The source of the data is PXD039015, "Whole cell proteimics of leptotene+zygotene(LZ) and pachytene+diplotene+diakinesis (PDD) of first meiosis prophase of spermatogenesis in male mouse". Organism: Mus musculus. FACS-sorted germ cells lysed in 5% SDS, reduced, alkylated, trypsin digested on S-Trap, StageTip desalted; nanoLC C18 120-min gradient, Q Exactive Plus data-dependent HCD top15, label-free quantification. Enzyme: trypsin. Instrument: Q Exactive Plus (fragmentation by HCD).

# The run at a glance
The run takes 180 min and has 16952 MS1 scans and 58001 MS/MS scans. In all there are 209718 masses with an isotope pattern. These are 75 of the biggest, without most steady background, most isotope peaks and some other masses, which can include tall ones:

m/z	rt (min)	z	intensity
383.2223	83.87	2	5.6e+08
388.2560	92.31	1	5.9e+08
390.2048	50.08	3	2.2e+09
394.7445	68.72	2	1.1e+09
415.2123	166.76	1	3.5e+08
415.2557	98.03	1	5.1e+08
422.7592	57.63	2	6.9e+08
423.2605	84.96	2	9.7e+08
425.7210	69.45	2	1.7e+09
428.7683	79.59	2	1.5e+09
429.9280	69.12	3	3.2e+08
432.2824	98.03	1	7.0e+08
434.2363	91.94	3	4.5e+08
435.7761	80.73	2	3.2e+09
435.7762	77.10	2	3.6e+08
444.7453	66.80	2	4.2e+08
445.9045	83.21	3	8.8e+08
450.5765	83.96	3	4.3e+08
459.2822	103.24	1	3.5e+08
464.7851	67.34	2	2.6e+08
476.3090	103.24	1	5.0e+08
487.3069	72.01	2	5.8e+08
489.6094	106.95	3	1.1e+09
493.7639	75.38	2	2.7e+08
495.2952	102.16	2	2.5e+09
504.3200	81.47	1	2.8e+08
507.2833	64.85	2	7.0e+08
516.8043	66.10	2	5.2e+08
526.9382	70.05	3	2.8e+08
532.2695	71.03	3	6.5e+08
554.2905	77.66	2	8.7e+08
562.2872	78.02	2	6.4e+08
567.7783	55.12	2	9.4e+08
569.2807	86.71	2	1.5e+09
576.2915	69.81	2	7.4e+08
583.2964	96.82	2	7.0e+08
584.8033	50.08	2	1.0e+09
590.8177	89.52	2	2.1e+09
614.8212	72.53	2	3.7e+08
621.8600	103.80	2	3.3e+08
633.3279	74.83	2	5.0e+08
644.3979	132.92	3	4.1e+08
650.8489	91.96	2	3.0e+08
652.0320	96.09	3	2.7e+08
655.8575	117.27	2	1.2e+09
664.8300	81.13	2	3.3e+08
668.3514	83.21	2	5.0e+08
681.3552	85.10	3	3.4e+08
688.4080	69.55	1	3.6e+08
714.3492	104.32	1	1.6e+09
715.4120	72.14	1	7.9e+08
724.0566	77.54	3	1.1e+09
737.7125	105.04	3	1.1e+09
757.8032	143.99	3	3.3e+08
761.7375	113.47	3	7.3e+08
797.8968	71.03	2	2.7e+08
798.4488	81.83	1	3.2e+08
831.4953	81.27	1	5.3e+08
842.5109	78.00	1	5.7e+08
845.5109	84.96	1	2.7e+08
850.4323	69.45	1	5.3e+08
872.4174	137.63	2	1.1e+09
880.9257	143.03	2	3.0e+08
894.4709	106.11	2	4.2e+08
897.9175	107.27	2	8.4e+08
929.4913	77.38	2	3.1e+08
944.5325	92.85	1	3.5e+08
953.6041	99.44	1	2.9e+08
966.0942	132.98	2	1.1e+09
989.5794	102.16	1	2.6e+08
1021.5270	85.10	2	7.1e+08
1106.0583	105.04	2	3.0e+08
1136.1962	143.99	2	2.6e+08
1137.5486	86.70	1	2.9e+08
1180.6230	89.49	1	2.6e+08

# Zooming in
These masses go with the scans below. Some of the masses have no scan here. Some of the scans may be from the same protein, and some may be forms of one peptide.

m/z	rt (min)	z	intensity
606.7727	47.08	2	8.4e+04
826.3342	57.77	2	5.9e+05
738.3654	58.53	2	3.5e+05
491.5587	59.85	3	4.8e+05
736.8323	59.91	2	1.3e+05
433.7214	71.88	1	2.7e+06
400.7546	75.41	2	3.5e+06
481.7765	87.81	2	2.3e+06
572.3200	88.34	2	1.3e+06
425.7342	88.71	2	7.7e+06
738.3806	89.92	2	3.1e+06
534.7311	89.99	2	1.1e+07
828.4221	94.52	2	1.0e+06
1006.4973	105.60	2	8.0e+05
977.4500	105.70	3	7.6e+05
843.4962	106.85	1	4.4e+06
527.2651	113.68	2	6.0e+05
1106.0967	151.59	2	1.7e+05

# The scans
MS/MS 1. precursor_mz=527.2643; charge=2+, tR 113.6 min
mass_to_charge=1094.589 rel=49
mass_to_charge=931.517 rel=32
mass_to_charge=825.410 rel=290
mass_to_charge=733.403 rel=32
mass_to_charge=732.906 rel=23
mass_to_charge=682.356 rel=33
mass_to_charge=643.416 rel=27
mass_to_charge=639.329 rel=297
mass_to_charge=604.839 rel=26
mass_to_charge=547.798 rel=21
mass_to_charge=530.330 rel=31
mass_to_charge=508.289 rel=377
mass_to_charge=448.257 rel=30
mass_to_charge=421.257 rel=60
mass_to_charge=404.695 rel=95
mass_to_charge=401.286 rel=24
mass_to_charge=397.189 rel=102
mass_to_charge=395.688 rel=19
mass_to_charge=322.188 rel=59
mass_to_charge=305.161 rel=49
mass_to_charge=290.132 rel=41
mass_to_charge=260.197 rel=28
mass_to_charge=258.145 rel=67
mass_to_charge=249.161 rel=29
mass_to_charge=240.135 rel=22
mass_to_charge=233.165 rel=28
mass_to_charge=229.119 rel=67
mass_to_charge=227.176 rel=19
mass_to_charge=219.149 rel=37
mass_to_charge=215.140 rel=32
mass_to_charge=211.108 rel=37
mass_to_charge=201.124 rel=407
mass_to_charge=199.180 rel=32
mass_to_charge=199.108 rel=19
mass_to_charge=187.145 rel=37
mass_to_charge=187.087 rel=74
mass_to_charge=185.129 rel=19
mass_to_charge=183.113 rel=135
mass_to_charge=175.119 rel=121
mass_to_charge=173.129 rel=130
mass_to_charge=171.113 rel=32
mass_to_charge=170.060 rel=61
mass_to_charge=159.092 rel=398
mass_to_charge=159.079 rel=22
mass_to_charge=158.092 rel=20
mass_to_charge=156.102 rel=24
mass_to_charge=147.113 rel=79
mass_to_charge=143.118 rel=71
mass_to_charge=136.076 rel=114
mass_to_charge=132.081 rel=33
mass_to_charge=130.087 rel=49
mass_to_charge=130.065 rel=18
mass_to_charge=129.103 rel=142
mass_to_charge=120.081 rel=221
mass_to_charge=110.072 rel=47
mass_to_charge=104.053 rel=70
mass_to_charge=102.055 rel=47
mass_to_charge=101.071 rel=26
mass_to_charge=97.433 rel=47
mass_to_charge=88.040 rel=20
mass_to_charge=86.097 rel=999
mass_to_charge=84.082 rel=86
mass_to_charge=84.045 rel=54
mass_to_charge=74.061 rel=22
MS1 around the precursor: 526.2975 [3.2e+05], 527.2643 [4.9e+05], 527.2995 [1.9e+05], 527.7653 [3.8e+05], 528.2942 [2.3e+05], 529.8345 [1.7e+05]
Top candidate: EVWMSVFR 0.99
Peak labels: 175.119 is y1; 322.188 is y2; 421.257 is y3; 508.289 is y4; 639.329 is y5; 825.410 is y6; 229.119 is b2; 158.092 is y1-NH3; 305.161 is y2-NH3; 404.695 is y6-NH3++; 211.108 is b2-H2O; 397.189 is b3-H2O; 102.055 is a1; 201.124 is a2; 84.045 is imm. E-H2O; 104.053 is imm. M; 120.081 is imm. F; 159.092 is imm. W

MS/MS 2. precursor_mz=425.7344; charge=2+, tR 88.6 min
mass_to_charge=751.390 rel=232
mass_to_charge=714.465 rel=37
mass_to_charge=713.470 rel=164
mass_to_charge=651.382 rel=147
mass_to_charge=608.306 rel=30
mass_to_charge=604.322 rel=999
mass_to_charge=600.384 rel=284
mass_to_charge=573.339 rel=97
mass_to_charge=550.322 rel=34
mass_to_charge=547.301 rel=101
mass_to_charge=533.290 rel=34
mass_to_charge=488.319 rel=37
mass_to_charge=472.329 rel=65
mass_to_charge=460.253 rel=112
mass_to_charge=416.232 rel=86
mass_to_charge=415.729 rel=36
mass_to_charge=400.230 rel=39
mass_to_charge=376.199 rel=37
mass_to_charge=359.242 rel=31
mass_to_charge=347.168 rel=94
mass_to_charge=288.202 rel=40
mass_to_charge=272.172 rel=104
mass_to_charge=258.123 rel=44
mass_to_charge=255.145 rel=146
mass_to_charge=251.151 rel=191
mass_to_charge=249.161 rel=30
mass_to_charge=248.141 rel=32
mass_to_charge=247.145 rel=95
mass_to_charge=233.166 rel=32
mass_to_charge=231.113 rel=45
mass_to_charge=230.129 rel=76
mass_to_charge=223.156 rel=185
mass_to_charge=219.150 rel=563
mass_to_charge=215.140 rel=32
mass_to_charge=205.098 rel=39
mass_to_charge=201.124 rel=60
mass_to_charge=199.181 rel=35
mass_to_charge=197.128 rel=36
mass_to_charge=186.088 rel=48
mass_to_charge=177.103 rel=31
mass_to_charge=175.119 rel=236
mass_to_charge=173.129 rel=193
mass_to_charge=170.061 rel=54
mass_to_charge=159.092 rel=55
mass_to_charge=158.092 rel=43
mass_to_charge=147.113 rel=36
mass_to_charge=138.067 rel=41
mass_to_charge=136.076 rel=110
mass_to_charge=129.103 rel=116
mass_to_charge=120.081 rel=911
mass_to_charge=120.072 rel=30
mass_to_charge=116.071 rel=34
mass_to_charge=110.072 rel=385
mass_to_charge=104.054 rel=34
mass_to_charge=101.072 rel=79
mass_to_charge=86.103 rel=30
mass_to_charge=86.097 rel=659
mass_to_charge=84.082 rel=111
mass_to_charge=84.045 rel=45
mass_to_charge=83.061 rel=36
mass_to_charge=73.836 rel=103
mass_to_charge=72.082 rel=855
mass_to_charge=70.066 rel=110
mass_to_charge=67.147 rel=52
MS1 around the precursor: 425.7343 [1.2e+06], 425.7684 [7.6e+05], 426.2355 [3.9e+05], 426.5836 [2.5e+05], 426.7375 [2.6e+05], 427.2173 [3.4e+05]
Top candidate: VFGFQPR 0.99
Peak labels: 175.119 is y1; 272.172 is y2; 400.230 is y3; 547.301 is y4; 604.322 is y5; 751.390 is y6; 376.199 is y6++; 247.145 is b2; 158.092 is y1-NH3; 255.145 is y2-NH3; 219.150 is a2; 177.103 is internal-FG-CO; 205.098 is internal-FG; 70.066 is imm. P; 72.082 is imm. V; 84.045 is imm. Q-NH3; 101.072 is imm. Q; 120.081 is imm. F

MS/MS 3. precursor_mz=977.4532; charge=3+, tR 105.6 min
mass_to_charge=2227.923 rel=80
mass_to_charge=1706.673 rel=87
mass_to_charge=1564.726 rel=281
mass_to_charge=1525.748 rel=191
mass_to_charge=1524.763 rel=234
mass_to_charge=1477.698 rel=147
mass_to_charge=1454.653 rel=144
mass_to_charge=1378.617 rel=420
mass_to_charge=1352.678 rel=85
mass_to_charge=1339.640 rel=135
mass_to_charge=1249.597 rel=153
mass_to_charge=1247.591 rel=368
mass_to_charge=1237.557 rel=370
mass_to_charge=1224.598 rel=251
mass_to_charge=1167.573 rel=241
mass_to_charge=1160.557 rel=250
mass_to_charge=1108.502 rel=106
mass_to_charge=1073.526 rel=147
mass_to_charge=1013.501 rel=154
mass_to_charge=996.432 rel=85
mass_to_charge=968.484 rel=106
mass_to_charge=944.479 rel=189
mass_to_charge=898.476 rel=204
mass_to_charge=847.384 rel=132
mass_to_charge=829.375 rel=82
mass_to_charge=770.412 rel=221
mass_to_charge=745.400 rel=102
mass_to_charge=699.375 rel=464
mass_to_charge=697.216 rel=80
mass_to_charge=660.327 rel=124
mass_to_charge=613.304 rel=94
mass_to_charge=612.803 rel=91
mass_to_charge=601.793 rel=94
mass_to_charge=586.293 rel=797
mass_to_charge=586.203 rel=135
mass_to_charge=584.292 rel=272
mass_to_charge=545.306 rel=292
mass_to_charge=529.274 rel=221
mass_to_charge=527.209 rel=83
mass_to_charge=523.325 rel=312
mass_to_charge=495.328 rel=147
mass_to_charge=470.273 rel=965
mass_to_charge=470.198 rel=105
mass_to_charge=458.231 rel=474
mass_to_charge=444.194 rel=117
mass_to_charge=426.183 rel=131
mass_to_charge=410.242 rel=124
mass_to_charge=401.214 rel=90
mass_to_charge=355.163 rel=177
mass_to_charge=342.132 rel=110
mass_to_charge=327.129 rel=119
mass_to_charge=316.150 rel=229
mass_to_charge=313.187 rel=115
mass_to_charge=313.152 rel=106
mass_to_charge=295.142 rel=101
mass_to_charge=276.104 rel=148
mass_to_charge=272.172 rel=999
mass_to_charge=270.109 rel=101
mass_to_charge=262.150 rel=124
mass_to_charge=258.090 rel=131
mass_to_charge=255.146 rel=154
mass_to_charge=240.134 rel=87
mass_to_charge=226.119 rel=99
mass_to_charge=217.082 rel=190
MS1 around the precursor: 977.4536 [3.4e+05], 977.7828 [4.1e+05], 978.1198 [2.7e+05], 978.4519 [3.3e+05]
Top candidate: ALLGPAPEDEDEPAADDGPGDQALGAGEPR 0.99
Peak labels: 272.172 is y2; 401.214 is y3; 458.231 is y4; 529.274 is y5; 586.293 is y6; 699.375 is y7; 770.412 is y8; 898.476 is y9; 1013.501 is y10; 1167.573 is y12; 584.292 is y12++; 1224.598 is y13; 612.803 is y13++; 1339.640 is y14; 1454.653 is y15; 847.384 is y18++; 523.325 is b6; 1108.502 is b11; 1237.557 is b12; 255.146 is y2-NH3; 495.328 is a6; 226.119 is internal-GPA; 240.134 is internal-PAA; 270.109 is internal-DGP; 313.187 is internal-QAL; 327.129 is internal-DGPG; 342.132 is internal-PED; 355.163 is internal-PAAD; 527.209 is internal-PAADDG; 586.203 is internal-PEDED; 613.304 is y13++ iso1

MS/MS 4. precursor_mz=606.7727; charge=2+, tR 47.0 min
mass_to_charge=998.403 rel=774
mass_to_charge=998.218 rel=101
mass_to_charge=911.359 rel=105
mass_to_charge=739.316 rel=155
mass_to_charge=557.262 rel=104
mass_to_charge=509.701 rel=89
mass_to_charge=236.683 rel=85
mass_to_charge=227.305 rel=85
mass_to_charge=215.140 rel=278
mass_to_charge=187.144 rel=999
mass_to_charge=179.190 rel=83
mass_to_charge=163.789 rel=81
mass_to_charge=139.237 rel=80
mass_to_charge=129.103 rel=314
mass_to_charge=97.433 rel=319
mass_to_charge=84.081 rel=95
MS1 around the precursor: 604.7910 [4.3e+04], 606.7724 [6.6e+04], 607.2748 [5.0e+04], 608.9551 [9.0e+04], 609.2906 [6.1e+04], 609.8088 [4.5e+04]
Top candidate: TLSGDSSSDSTR 0.90
Peak labels: 739.316 is y7; 911.359 is y9; 998.403 is y10; 215.140 is b2; 187.144 is a2

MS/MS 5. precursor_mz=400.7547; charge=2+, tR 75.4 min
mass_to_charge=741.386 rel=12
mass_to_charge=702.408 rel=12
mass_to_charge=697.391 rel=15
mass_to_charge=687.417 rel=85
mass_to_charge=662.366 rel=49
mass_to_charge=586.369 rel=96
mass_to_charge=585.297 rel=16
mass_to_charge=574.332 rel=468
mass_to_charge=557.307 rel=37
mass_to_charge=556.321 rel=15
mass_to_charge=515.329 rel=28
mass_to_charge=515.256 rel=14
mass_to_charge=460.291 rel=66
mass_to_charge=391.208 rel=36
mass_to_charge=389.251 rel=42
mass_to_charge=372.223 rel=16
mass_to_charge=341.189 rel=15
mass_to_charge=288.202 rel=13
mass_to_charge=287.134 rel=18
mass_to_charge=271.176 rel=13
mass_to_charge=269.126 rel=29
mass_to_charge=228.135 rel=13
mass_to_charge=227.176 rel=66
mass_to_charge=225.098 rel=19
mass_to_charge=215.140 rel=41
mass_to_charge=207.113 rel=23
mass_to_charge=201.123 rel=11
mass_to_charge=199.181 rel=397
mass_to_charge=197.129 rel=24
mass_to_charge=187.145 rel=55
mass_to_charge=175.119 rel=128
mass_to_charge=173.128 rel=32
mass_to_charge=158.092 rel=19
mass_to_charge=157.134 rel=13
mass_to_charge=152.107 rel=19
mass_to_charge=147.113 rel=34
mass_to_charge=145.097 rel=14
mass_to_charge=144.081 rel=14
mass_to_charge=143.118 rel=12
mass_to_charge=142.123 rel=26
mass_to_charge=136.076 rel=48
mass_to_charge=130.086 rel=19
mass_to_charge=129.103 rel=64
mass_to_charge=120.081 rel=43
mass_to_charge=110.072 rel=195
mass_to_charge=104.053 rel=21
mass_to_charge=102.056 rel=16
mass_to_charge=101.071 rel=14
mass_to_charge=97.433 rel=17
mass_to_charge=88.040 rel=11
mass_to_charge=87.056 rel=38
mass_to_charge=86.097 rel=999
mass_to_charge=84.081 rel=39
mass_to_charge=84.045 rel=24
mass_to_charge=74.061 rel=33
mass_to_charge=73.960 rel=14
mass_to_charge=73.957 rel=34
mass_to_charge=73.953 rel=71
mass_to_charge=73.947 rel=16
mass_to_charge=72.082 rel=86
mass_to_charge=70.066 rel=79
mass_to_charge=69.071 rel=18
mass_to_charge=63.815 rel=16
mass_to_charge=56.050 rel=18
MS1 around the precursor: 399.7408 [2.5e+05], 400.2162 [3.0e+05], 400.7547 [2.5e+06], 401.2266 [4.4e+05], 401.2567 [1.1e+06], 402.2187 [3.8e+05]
Top candidate: LINATLR 0.90; ILNATLR 0.10
Mass alone cannot separate the I and L versions.
Peak labels (first sequence): 175.119 is y1; 288.202 is y2; 389.251 is y3; 460.291 is y4; 574.332 is y5; 687.417 is y6; 227.176 is b2; 158.092 is y1-NH3; 271.176 is y2-NH3; 372.223 is y3-NH3; 556.321 is y5-H2O; 557.307 is y5-NH3; 199.181 is a2; 187.145 is internal-TL-CO; 197.129 is internal-TL-H2O; 215.140 is internal-TL; 228.135 is internal-IN; 269.126 is internal-NAT-H2O; 287.134 is internal-NAT; 74.061 is imm. T; 86.097 is imm. L/I; 87.056 is imm. N

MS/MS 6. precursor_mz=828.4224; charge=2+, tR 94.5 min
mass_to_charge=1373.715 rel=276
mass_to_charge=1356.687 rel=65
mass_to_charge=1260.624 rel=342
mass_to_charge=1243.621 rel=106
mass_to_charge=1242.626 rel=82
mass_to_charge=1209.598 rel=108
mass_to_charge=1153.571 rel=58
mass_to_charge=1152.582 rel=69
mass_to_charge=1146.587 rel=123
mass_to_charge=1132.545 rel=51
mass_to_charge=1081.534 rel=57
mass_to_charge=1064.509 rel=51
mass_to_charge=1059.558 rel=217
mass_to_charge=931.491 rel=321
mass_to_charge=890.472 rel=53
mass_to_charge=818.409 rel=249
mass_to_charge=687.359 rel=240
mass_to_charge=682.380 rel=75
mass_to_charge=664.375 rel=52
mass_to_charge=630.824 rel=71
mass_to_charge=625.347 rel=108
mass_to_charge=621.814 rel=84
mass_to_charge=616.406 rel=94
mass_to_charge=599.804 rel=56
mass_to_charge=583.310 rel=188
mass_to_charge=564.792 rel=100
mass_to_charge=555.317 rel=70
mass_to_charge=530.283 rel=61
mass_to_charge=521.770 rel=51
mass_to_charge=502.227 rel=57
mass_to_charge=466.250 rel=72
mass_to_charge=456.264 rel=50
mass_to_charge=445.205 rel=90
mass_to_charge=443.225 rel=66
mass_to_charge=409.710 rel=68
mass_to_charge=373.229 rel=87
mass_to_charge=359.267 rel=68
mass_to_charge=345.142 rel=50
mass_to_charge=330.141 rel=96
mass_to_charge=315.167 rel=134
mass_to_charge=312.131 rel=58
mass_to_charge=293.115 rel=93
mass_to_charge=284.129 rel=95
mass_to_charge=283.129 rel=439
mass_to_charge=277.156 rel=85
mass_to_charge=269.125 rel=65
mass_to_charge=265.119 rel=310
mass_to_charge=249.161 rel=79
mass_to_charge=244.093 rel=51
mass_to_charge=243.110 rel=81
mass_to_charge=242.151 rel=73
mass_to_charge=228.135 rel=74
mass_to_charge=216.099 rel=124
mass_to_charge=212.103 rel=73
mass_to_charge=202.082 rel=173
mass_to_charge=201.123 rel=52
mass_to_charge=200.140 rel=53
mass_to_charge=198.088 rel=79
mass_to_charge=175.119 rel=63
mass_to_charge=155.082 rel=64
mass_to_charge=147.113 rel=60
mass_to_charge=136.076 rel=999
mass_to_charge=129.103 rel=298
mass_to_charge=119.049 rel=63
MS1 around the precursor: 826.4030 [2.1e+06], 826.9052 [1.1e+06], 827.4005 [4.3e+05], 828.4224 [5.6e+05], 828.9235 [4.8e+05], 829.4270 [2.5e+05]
Top candidate: KLMTTNEIQSNIYT 0.99
Peak labels: 283.129 is y2; 1081.534 is y9; 373.229 is b3; 818.409 is b7; 409.710 is b7++; 931.491 is b8; 466.250 is b8++; 1059.558 is b9; 530.283 is b9++; 1146.587 is b10; 1260.624 is b11; 630.824 is b11++; 1373.715 is b12; 687.359 is b12++; 265.119 is y2-H2O; 1064.509 is y9-NH3; 456.264 is b4-H2O; 521.770 is b9-NH3++; 564.792 is b10-H2O++; 1242.626 is b11-H2O; 1243.621 is b11-NH3; 621.814 is b11-H2O++; 1356.687 is b12-NH3; 198.088 is internal-TN-H2O; 200.140 is internal-NI-CO; 202.082 is internal-SN; 216.099 is internal-TN; 228.135 is internal-NI; 242.151 is internal-IQ; 244.093 is internal-NE; 249.161 is internal-IY-CO; 277.156 is internal-IY; 312.131 is internal-QSN-H2O; 315.167 is internal-SNI; 330.141 is internal-QSN; 345.142 is internal-TNE; 443.225 is internal-IQSN; 136.076 is imm. Y

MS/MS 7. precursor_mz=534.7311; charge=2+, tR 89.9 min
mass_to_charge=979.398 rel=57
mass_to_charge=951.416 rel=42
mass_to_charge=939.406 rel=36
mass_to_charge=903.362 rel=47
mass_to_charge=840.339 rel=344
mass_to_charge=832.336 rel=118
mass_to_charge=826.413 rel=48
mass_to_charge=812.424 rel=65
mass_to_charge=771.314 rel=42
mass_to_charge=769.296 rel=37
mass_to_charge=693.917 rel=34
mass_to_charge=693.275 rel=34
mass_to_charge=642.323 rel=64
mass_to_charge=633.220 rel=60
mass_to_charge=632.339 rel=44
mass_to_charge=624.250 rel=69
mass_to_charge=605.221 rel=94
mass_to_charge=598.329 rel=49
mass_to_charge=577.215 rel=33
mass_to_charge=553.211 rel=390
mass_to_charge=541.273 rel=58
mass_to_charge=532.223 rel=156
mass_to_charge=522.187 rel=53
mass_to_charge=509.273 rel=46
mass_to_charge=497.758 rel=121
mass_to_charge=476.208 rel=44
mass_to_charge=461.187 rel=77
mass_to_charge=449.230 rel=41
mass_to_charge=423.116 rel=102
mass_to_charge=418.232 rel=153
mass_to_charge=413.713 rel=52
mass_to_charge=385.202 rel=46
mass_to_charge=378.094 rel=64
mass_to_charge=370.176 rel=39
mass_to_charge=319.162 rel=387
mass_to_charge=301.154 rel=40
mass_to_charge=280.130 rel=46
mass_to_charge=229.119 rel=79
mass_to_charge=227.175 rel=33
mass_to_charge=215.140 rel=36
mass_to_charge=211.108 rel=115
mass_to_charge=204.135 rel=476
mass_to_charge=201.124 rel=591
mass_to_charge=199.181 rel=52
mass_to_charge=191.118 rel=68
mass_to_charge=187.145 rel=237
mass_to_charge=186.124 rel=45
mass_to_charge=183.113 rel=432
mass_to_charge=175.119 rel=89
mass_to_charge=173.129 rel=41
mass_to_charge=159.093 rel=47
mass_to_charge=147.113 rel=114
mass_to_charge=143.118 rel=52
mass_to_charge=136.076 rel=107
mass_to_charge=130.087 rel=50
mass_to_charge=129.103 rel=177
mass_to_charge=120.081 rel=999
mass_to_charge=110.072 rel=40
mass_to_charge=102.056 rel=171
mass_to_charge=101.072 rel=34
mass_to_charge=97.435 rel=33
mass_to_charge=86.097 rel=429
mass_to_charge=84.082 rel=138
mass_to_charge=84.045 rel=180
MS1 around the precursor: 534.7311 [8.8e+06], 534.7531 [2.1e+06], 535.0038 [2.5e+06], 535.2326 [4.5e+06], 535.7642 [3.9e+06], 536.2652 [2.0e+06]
Top candidate: EVGGYDEDGK 0.70; anything else 0.30
Peak labels: 147.113 is y1; 204.135 is y2; 319.162 is y3; 840.339 is y8; 939.406 is y9; 229.119 is b2; 129.103 is y1-H2O; 130.087 is y1-NH3; 186.124 is y2-H2O; 301.154 is y3-H2O; 211.108 is b2-H2O; 102.056 is a1; 201.124 is a2; 84.045 is imm. E-H2O; 84.082 is imm. K-NH3; 136.076 is imm. Y

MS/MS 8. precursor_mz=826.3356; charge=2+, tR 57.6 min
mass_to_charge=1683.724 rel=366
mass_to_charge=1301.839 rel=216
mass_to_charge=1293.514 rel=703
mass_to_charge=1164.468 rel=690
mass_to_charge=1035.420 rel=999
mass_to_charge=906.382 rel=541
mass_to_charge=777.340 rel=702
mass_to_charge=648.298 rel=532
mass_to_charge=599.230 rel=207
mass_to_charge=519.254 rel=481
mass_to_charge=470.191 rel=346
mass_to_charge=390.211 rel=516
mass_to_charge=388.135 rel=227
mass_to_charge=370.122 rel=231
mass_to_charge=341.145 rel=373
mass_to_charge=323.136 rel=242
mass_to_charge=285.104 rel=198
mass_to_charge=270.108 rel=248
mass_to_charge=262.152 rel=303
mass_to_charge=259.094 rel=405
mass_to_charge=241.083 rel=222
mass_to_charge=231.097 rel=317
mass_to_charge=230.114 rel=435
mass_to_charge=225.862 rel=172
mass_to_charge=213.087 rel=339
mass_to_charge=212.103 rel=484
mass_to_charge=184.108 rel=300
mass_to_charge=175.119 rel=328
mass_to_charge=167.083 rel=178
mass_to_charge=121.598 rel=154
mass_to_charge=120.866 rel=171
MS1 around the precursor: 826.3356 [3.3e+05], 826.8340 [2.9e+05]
Top candidate: AGTEEEEEEEEQSR 0.99
Peak labels: 175.119 is y1; 262.152 is y2; 390.211 is y3; 519.254 is y4; 648.298 is y5; 777.340 is y6; 906.382 is y7; 1035.420 is y8; 1164.468 is y9; 1293.514 is y10; 230.114 is b3; 212.103 is b3-H2O; 341.145 is b4-H2O; 470.191 is b5-H2O; 599.230 is b6-H2O; 213.087 is internal-TE-H2O; 231.097 is internal-TE; 241.083 is internal-EE-H2O; 259.094 is internal-EE; 370.122 is internal-EEE-H2O; 388.135 is internal-EEE

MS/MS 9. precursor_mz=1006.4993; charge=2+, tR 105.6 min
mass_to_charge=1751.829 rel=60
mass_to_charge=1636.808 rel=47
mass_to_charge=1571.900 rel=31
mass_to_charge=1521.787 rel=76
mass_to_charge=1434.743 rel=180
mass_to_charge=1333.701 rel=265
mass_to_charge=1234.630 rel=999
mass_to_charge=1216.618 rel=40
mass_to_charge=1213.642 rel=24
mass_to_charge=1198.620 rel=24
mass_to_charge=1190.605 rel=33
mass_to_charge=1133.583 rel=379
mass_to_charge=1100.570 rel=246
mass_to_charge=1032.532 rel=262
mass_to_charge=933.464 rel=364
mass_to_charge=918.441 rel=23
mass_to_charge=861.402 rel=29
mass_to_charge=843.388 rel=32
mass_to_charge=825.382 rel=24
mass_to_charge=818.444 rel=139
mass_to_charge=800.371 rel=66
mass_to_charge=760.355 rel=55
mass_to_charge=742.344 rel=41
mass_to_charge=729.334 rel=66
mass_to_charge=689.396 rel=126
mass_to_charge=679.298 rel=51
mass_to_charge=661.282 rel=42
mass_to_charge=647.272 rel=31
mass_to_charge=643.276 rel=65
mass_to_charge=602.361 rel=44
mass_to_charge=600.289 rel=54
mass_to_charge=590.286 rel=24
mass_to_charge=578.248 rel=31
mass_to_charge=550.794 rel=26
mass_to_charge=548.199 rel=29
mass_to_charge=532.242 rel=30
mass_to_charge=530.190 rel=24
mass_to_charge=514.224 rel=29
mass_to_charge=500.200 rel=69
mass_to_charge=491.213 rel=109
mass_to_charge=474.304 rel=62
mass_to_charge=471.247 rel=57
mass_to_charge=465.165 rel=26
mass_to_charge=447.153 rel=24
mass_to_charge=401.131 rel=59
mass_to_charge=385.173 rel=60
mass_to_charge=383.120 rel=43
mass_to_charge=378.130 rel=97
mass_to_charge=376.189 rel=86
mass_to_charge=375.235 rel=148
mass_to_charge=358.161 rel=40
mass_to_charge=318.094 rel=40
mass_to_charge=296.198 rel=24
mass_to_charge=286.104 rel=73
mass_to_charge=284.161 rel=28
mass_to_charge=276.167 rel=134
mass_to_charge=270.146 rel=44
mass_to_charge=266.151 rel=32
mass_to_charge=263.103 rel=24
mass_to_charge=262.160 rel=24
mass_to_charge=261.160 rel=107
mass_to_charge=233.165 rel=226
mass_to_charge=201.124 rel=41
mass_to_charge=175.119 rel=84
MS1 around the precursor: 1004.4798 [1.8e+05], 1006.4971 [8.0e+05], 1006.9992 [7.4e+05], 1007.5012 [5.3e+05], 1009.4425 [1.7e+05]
Top candidate: LFDDSTVTTVDESQVVTR 0.99
Peak labels: 175.119 is y1; 276.167 is y2; 375.235 is y3; 474.304 is y4; 602.361 is y5; 689.396 is y6; 818.444 is y7; 933.464 is y8; 1032.532 is y9; 1133.583 is y10; 1234.630 is y11; 1333.701 is y12; 1434.743 is y13; 1521.787 is y14; 1636.808 is y15; 1751.829 is y16; 261.160 is b2; 376.189 is b3; 491.213 is b4; 578.248 is b5; 679.298 is b6; 1216.618 is y11-H2O; 661.282 is b6-H2O; 760.355 is b7-H2O; 861.402 is b8-H2O; 233.165 is a2; 201.124 is internal-TV; 263.103 is internal-FD; 318.094 is internal-DDS; 378.130 is internal-FDD; 465.165 is internal-FDDS

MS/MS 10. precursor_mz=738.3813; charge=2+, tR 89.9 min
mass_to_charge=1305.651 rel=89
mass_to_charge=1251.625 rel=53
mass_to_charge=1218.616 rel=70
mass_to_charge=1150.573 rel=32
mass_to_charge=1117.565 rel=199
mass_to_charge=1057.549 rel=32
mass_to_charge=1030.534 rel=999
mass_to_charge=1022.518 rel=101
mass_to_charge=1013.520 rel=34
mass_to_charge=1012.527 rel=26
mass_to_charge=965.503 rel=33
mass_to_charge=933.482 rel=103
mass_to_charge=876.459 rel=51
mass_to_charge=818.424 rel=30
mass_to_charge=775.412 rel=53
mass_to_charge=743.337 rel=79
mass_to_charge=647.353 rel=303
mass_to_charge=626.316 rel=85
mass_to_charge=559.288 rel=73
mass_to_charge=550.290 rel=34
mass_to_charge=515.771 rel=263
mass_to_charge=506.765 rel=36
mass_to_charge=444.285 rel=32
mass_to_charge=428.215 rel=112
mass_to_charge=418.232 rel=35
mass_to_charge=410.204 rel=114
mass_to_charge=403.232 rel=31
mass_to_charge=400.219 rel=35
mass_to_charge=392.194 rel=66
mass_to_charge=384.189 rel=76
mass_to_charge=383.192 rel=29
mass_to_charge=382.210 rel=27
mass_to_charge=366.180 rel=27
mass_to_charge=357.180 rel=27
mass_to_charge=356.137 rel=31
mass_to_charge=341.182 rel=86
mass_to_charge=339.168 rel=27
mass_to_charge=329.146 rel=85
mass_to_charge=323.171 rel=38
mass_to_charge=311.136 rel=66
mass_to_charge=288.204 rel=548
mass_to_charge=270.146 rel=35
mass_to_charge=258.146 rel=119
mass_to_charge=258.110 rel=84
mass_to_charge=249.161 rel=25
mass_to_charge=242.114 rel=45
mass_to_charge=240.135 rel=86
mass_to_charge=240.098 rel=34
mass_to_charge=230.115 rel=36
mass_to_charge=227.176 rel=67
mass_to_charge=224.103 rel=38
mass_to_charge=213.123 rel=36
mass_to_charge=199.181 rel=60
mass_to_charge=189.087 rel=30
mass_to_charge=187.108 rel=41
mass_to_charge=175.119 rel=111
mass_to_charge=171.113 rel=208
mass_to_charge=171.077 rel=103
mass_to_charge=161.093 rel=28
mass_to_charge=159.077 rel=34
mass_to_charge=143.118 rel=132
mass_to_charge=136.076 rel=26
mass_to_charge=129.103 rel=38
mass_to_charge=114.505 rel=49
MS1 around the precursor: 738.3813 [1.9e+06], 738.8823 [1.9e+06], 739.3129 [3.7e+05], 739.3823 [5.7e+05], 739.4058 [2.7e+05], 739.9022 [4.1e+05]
Top candidate: VASTSPGTQPFDIR 0.99
Peak labels: 175.119 is y1; 288.204 is y2; 403.232 is y3; 647.353 is y5; 775.412 is y6; 876.459 is y7; 933.482 is y8; 1030.534 is y9; 515.771 is y9++; 1117.565 is y10; 559.288 is y10++; 1218.616 is y11; 1305.651 is y12; 171.113 is b2; 258.146 is b3; 1012.527 is y9-H2O; 506.765 is y9-H2O++; 240.135 is b3-H2O; 341.182 is b4-H2O; 428.215 is b5-H2O; 143.118 is a2; 159.077 is internal-AS; 161.093 is internal-ST-CO; 171.077 is internal-ST-H2O; 189.087 is internal-ST; 224.103 is internal-SPG-H2O; 230.115 is internal-TQ; 242.114 is internal-SPG; 384.189 is internal-PGTQ

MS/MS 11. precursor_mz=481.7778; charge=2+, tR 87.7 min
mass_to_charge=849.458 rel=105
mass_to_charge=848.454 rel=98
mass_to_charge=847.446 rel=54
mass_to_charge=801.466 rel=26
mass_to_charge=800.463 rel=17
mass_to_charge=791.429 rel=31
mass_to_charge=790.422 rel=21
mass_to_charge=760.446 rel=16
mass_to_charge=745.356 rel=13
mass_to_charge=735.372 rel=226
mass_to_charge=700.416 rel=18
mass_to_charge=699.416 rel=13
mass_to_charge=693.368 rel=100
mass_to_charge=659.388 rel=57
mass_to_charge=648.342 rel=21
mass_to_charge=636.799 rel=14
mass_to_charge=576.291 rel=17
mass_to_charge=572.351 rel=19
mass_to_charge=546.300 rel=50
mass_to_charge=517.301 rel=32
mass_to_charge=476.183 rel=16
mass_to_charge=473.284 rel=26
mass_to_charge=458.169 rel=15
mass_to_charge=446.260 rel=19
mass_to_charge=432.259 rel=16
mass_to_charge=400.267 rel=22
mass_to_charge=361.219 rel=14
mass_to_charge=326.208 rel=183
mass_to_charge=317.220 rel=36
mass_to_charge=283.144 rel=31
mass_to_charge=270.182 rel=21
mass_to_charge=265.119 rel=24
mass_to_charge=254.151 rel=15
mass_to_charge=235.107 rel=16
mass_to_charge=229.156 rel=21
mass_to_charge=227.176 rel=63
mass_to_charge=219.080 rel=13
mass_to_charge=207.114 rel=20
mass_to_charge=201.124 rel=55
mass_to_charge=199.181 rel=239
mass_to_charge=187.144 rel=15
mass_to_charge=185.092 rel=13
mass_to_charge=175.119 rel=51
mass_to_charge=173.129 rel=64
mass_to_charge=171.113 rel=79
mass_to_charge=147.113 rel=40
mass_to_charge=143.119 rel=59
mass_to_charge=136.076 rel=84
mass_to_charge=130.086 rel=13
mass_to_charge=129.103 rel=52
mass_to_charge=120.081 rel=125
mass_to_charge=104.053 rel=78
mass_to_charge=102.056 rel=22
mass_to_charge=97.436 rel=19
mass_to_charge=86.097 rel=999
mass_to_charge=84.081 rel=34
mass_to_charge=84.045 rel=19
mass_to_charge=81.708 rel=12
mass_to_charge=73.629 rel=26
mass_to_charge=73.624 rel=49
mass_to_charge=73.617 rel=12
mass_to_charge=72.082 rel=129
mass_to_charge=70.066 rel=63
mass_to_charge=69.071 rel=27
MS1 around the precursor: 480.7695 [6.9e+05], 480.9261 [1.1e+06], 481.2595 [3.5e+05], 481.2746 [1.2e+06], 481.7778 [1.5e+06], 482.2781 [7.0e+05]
Top candidate: IGVFNASVR 0.95
Peak labels: 175.119 is y1; 361.219 is y3; 432.259 is y4; 546.300 is y5; 693.368 is y6; 849.458 is y8; 171.113 is b2; 270.182 is b3; 143.119 is a2; 72.082 is imm. V; 86.097 is imm. L/I; 120.081 is imm. F

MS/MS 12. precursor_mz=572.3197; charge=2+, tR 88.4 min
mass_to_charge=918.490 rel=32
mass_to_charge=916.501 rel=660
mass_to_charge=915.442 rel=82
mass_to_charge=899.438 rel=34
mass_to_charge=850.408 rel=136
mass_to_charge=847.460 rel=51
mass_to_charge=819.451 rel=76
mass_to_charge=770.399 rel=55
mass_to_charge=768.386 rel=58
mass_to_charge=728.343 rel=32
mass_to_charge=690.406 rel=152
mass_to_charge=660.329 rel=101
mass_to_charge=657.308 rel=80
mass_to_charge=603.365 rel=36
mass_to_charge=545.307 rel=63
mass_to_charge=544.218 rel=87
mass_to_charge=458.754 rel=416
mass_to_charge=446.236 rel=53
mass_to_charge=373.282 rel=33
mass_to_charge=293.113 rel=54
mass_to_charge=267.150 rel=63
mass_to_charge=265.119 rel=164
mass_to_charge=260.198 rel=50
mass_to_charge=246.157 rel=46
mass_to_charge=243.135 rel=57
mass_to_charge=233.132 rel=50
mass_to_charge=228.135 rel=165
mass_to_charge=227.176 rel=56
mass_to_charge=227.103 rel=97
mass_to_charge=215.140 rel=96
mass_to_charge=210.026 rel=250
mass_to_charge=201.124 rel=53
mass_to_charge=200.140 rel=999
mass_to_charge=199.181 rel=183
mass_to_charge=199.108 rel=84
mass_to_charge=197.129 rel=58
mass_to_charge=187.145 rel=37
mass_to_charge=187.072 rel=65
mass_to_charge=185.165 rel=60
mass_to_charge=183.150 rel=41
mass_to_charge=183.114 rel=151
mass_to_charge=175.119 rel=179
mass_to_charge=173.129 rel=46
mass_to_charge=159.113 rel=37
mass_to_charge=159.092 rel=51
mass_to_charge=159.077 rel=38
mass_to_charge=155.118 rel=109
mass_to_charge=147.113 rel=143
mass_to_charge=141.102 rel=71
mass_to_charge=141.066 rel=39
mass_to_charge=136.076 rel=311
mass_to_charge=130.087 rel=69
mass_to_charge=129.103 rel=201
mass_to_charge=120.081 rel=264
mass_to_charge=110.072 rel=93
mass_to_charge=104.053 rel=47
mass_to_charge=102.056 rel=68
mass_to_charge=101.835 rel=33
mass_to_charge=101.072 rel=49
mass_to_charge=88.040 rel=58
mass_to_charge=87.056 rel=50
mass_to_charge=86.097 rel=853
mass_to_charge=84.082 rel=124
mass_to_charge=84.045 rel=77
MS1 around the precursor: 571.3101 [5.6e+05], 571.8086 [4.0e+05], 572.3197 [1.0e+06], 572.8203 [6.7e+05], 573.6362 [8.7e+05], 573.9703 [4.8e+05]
Top candidate: NIPESTEILK 0.99
Peak labels: 147.113 is y1; 260.198 is y2; 373.282 is y3; 690.406 is y6; 819.451 is y7; 916.501 is y8; 458.754 is y8++; 228.135 is b2; 129.103 is y1-H2O; 130.087 is y1-NH3; 87.056 is a1; 200.140 is a2; 199.108 is internal-PE-CO; 199.181 is internal-IL-CO; 215.140 is internal-EI-CO; 227.103 is internal-PE; 227.176 is internal-IL; 243.135 is internal-EI; 657.308 is internal-PESTEI; 84.045 is imm. E-H2O; 84.082 is imm. K-NH3; 86.097 is imm. L/I; 102.056 is imm. E

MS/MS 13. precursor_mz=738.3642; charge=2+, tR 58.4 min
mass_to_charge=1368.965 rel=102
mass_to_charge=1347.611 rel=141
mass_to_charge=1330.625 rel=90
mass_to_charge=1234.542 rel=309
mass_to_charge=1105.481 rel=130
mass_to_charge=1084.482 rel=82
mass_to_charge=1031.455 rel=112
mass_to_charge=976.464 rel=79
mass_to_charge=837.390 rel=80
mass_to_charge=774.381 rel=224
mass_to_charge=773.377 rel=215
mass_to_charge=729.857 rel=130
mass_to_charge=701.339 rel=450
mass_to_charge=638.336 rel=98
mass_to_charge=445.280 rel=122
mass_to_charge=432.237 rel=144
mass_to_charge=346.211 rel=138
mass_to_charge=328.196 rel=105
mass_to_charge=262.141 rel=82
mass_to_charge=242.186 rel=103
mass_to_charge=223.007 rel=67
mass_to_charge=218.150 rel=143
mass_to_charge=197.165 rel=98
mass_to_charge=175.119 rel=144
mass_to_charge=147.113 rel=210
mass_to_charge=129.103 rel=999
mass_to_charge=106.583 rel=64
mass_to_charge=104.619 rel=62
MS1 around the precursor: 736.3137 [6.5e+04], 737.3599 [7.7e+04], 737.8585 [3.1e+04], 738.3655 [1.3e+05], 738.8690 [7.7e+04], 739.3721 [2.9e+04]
Top candidate: KIEESDEEAVQAK 0.90
Peak labels: 147.113 is y1; 218.150 is y2; 346.211 is y3; 445.280 is y4; 976.464 is y9; 1105.481 is y10; 1234.542 is y11; 1347.611 is y12; 242.186 is b2; 1031.455 is b9; 129.103 is y1-H2O; 328.196 is y3-H2O; 1330.625 is y12-NH3; 729.857 is precursor-NH3++

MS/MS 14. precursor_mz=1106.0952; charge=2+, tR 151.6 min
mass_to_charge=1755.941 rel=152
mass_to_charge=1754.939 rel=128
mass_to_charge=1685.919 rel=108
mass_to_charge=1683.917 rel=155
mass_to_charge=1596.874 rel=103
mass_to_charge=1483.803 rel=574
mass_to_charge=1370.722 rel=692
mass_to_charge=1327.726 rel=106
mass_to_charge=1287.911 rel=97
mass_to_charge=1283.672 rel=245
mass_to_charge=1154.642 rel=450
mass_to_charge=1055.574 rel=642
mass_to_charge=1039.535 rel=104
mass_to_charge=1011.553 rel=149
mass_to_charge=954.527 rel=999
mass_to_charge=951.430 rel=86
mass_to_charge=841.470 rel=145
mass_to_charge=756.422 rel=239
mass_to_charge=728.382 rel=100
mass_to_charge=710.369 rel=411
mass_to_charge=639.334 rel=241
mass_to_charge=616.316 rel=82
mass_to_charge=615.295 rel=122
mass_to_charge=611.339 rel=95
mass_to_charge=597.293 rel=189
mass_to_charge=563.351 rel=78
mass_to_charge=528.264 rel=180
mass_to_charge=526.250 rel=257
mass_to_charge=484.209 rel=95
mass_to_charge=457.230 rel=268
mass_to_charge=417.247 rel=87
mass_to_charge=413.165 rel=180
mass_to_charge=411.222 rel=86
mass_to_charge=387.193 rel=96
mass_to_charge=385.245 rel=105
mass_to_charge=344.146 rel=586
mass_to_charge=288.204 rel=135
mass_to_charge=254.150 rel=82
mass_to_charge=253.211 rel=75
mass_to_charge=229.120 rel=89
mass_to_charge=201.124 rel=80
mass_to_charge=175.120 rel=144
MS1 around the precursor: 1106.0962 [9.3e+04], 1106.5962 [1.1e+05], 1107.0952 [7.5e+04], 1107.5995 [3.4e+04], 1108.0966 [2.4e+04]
Top candidate: DDLIASILSEVTPTPLEELR 0.99
Peak labels: 175.120 is y1; 288.204 is y2; 417.247 is y3; 756.422 is y6; 954.527 is y8; 1055.574 is y9; 1154.642 is y10; 1283.672 is y11; 1370.722 is y12; 1483.803 is y13; 1596.874 is y14; 1683.917 is y15; 1754.939 is y16; 344.146 is b3; 457.230 is b4; 528.264 is b5; 615.295 is b6; 728.382 is b7; 841.470 is b8; 597.293 is b6-H2O; 710.369 is b7-H2O; 1039.535 is b10-H2O; 201.124 is internal-SI; 229.120 is internal-DL; 385.245 is internal-LIAS; 1755.941 is y16 iso1

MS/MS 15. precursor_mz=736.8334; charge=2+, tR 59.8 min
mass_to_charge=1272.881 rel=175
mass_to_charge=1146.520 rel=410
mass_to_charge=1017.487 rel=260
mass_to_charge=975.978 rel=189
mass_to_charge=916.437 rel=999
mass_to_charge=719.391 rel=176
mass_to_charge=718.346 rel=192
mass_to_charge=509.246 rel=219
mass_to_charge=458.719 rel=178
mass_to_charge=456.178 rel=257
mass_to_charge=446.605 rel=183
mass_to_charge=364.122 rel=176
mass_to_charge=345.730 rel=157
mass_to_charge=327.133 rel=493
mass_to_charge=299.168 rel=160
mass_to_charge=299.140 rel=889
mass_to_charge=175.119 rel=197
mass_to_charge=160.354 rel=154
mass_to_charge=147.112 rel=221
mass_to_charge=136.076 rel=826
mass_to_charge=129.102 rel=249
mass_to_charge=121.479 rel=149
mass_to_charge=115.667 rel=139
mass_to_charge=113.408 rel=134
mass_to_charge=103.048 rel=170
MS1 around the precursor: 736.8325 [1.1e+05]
Top candidate: YYETPEEEREK 0.90
Peak labels: 147.112 is y1; 916.437 is y7; 458.719 is y7++; 1017.487 is y8; 509.246 is y8++; 1146.520 is y9; 327.133 is b2; 456.178 is b3; 129.102 is y1-H2O; 299.140 is a2; 136.076 is imm. Y

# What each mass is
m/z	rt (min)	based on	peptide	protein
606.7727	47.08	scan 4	TLSGDSSSDSTR	Kdm2a
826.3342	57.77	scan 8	AGTEEEEEEEEQSR	Psmg1
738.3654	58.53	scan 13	KIEESDEEAVQAK	Kdm2a
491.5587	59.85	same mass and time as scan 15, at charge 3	YYETPEEEREK	Kdm2a
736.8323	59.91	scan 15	YYETPEEEREK	Kdm2a
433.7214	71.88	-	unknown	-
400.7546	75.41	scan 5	LINATLR	Mtmr9 (or a close relative)
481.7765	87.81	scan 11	IGVFNASVR	Rab23
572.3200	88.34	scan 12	NIPESTEILK	Psmg1
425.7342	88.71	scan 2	VFGFQPR	Psmg1
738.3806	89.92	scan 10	VASTSPGTQPFDIR	Tmem129
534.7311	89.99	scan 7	EVGGYDEDGK (uncertain)	-
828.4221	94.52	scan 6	KLMTTNEIQSNIYT	Psmg1
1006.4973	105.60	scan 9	LFDDSTVTTVDESQVVTR	Usp19
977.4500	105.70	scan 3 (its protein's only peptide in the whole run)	ALLGPAPEDEDEPAADDGPGDQALGAGEPR	Kifbp (rests on one peptide)
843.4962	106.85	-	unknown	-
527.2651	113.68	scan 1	EVWMSVFR	Kdm2a
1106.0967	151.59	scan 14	DDLIASILSEVTPTPLEELR	Plcb3

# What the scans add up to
- Scans 1, 4, 13 and 15: 4 peptides of Lysine-specific demethylase 2A (Kdm2a, P59997). These scans cover residues 129-139, 420-431, 688-700 and 895-902 of its 1161 residues.
- Scans 2, 6, 8 and 12: 4 peptides of Proteasome assembly chaperone 1 (Psmg1, Q9JK23). These scans cover residues 16-29, 154-160 and 266-289 of its 289 residues.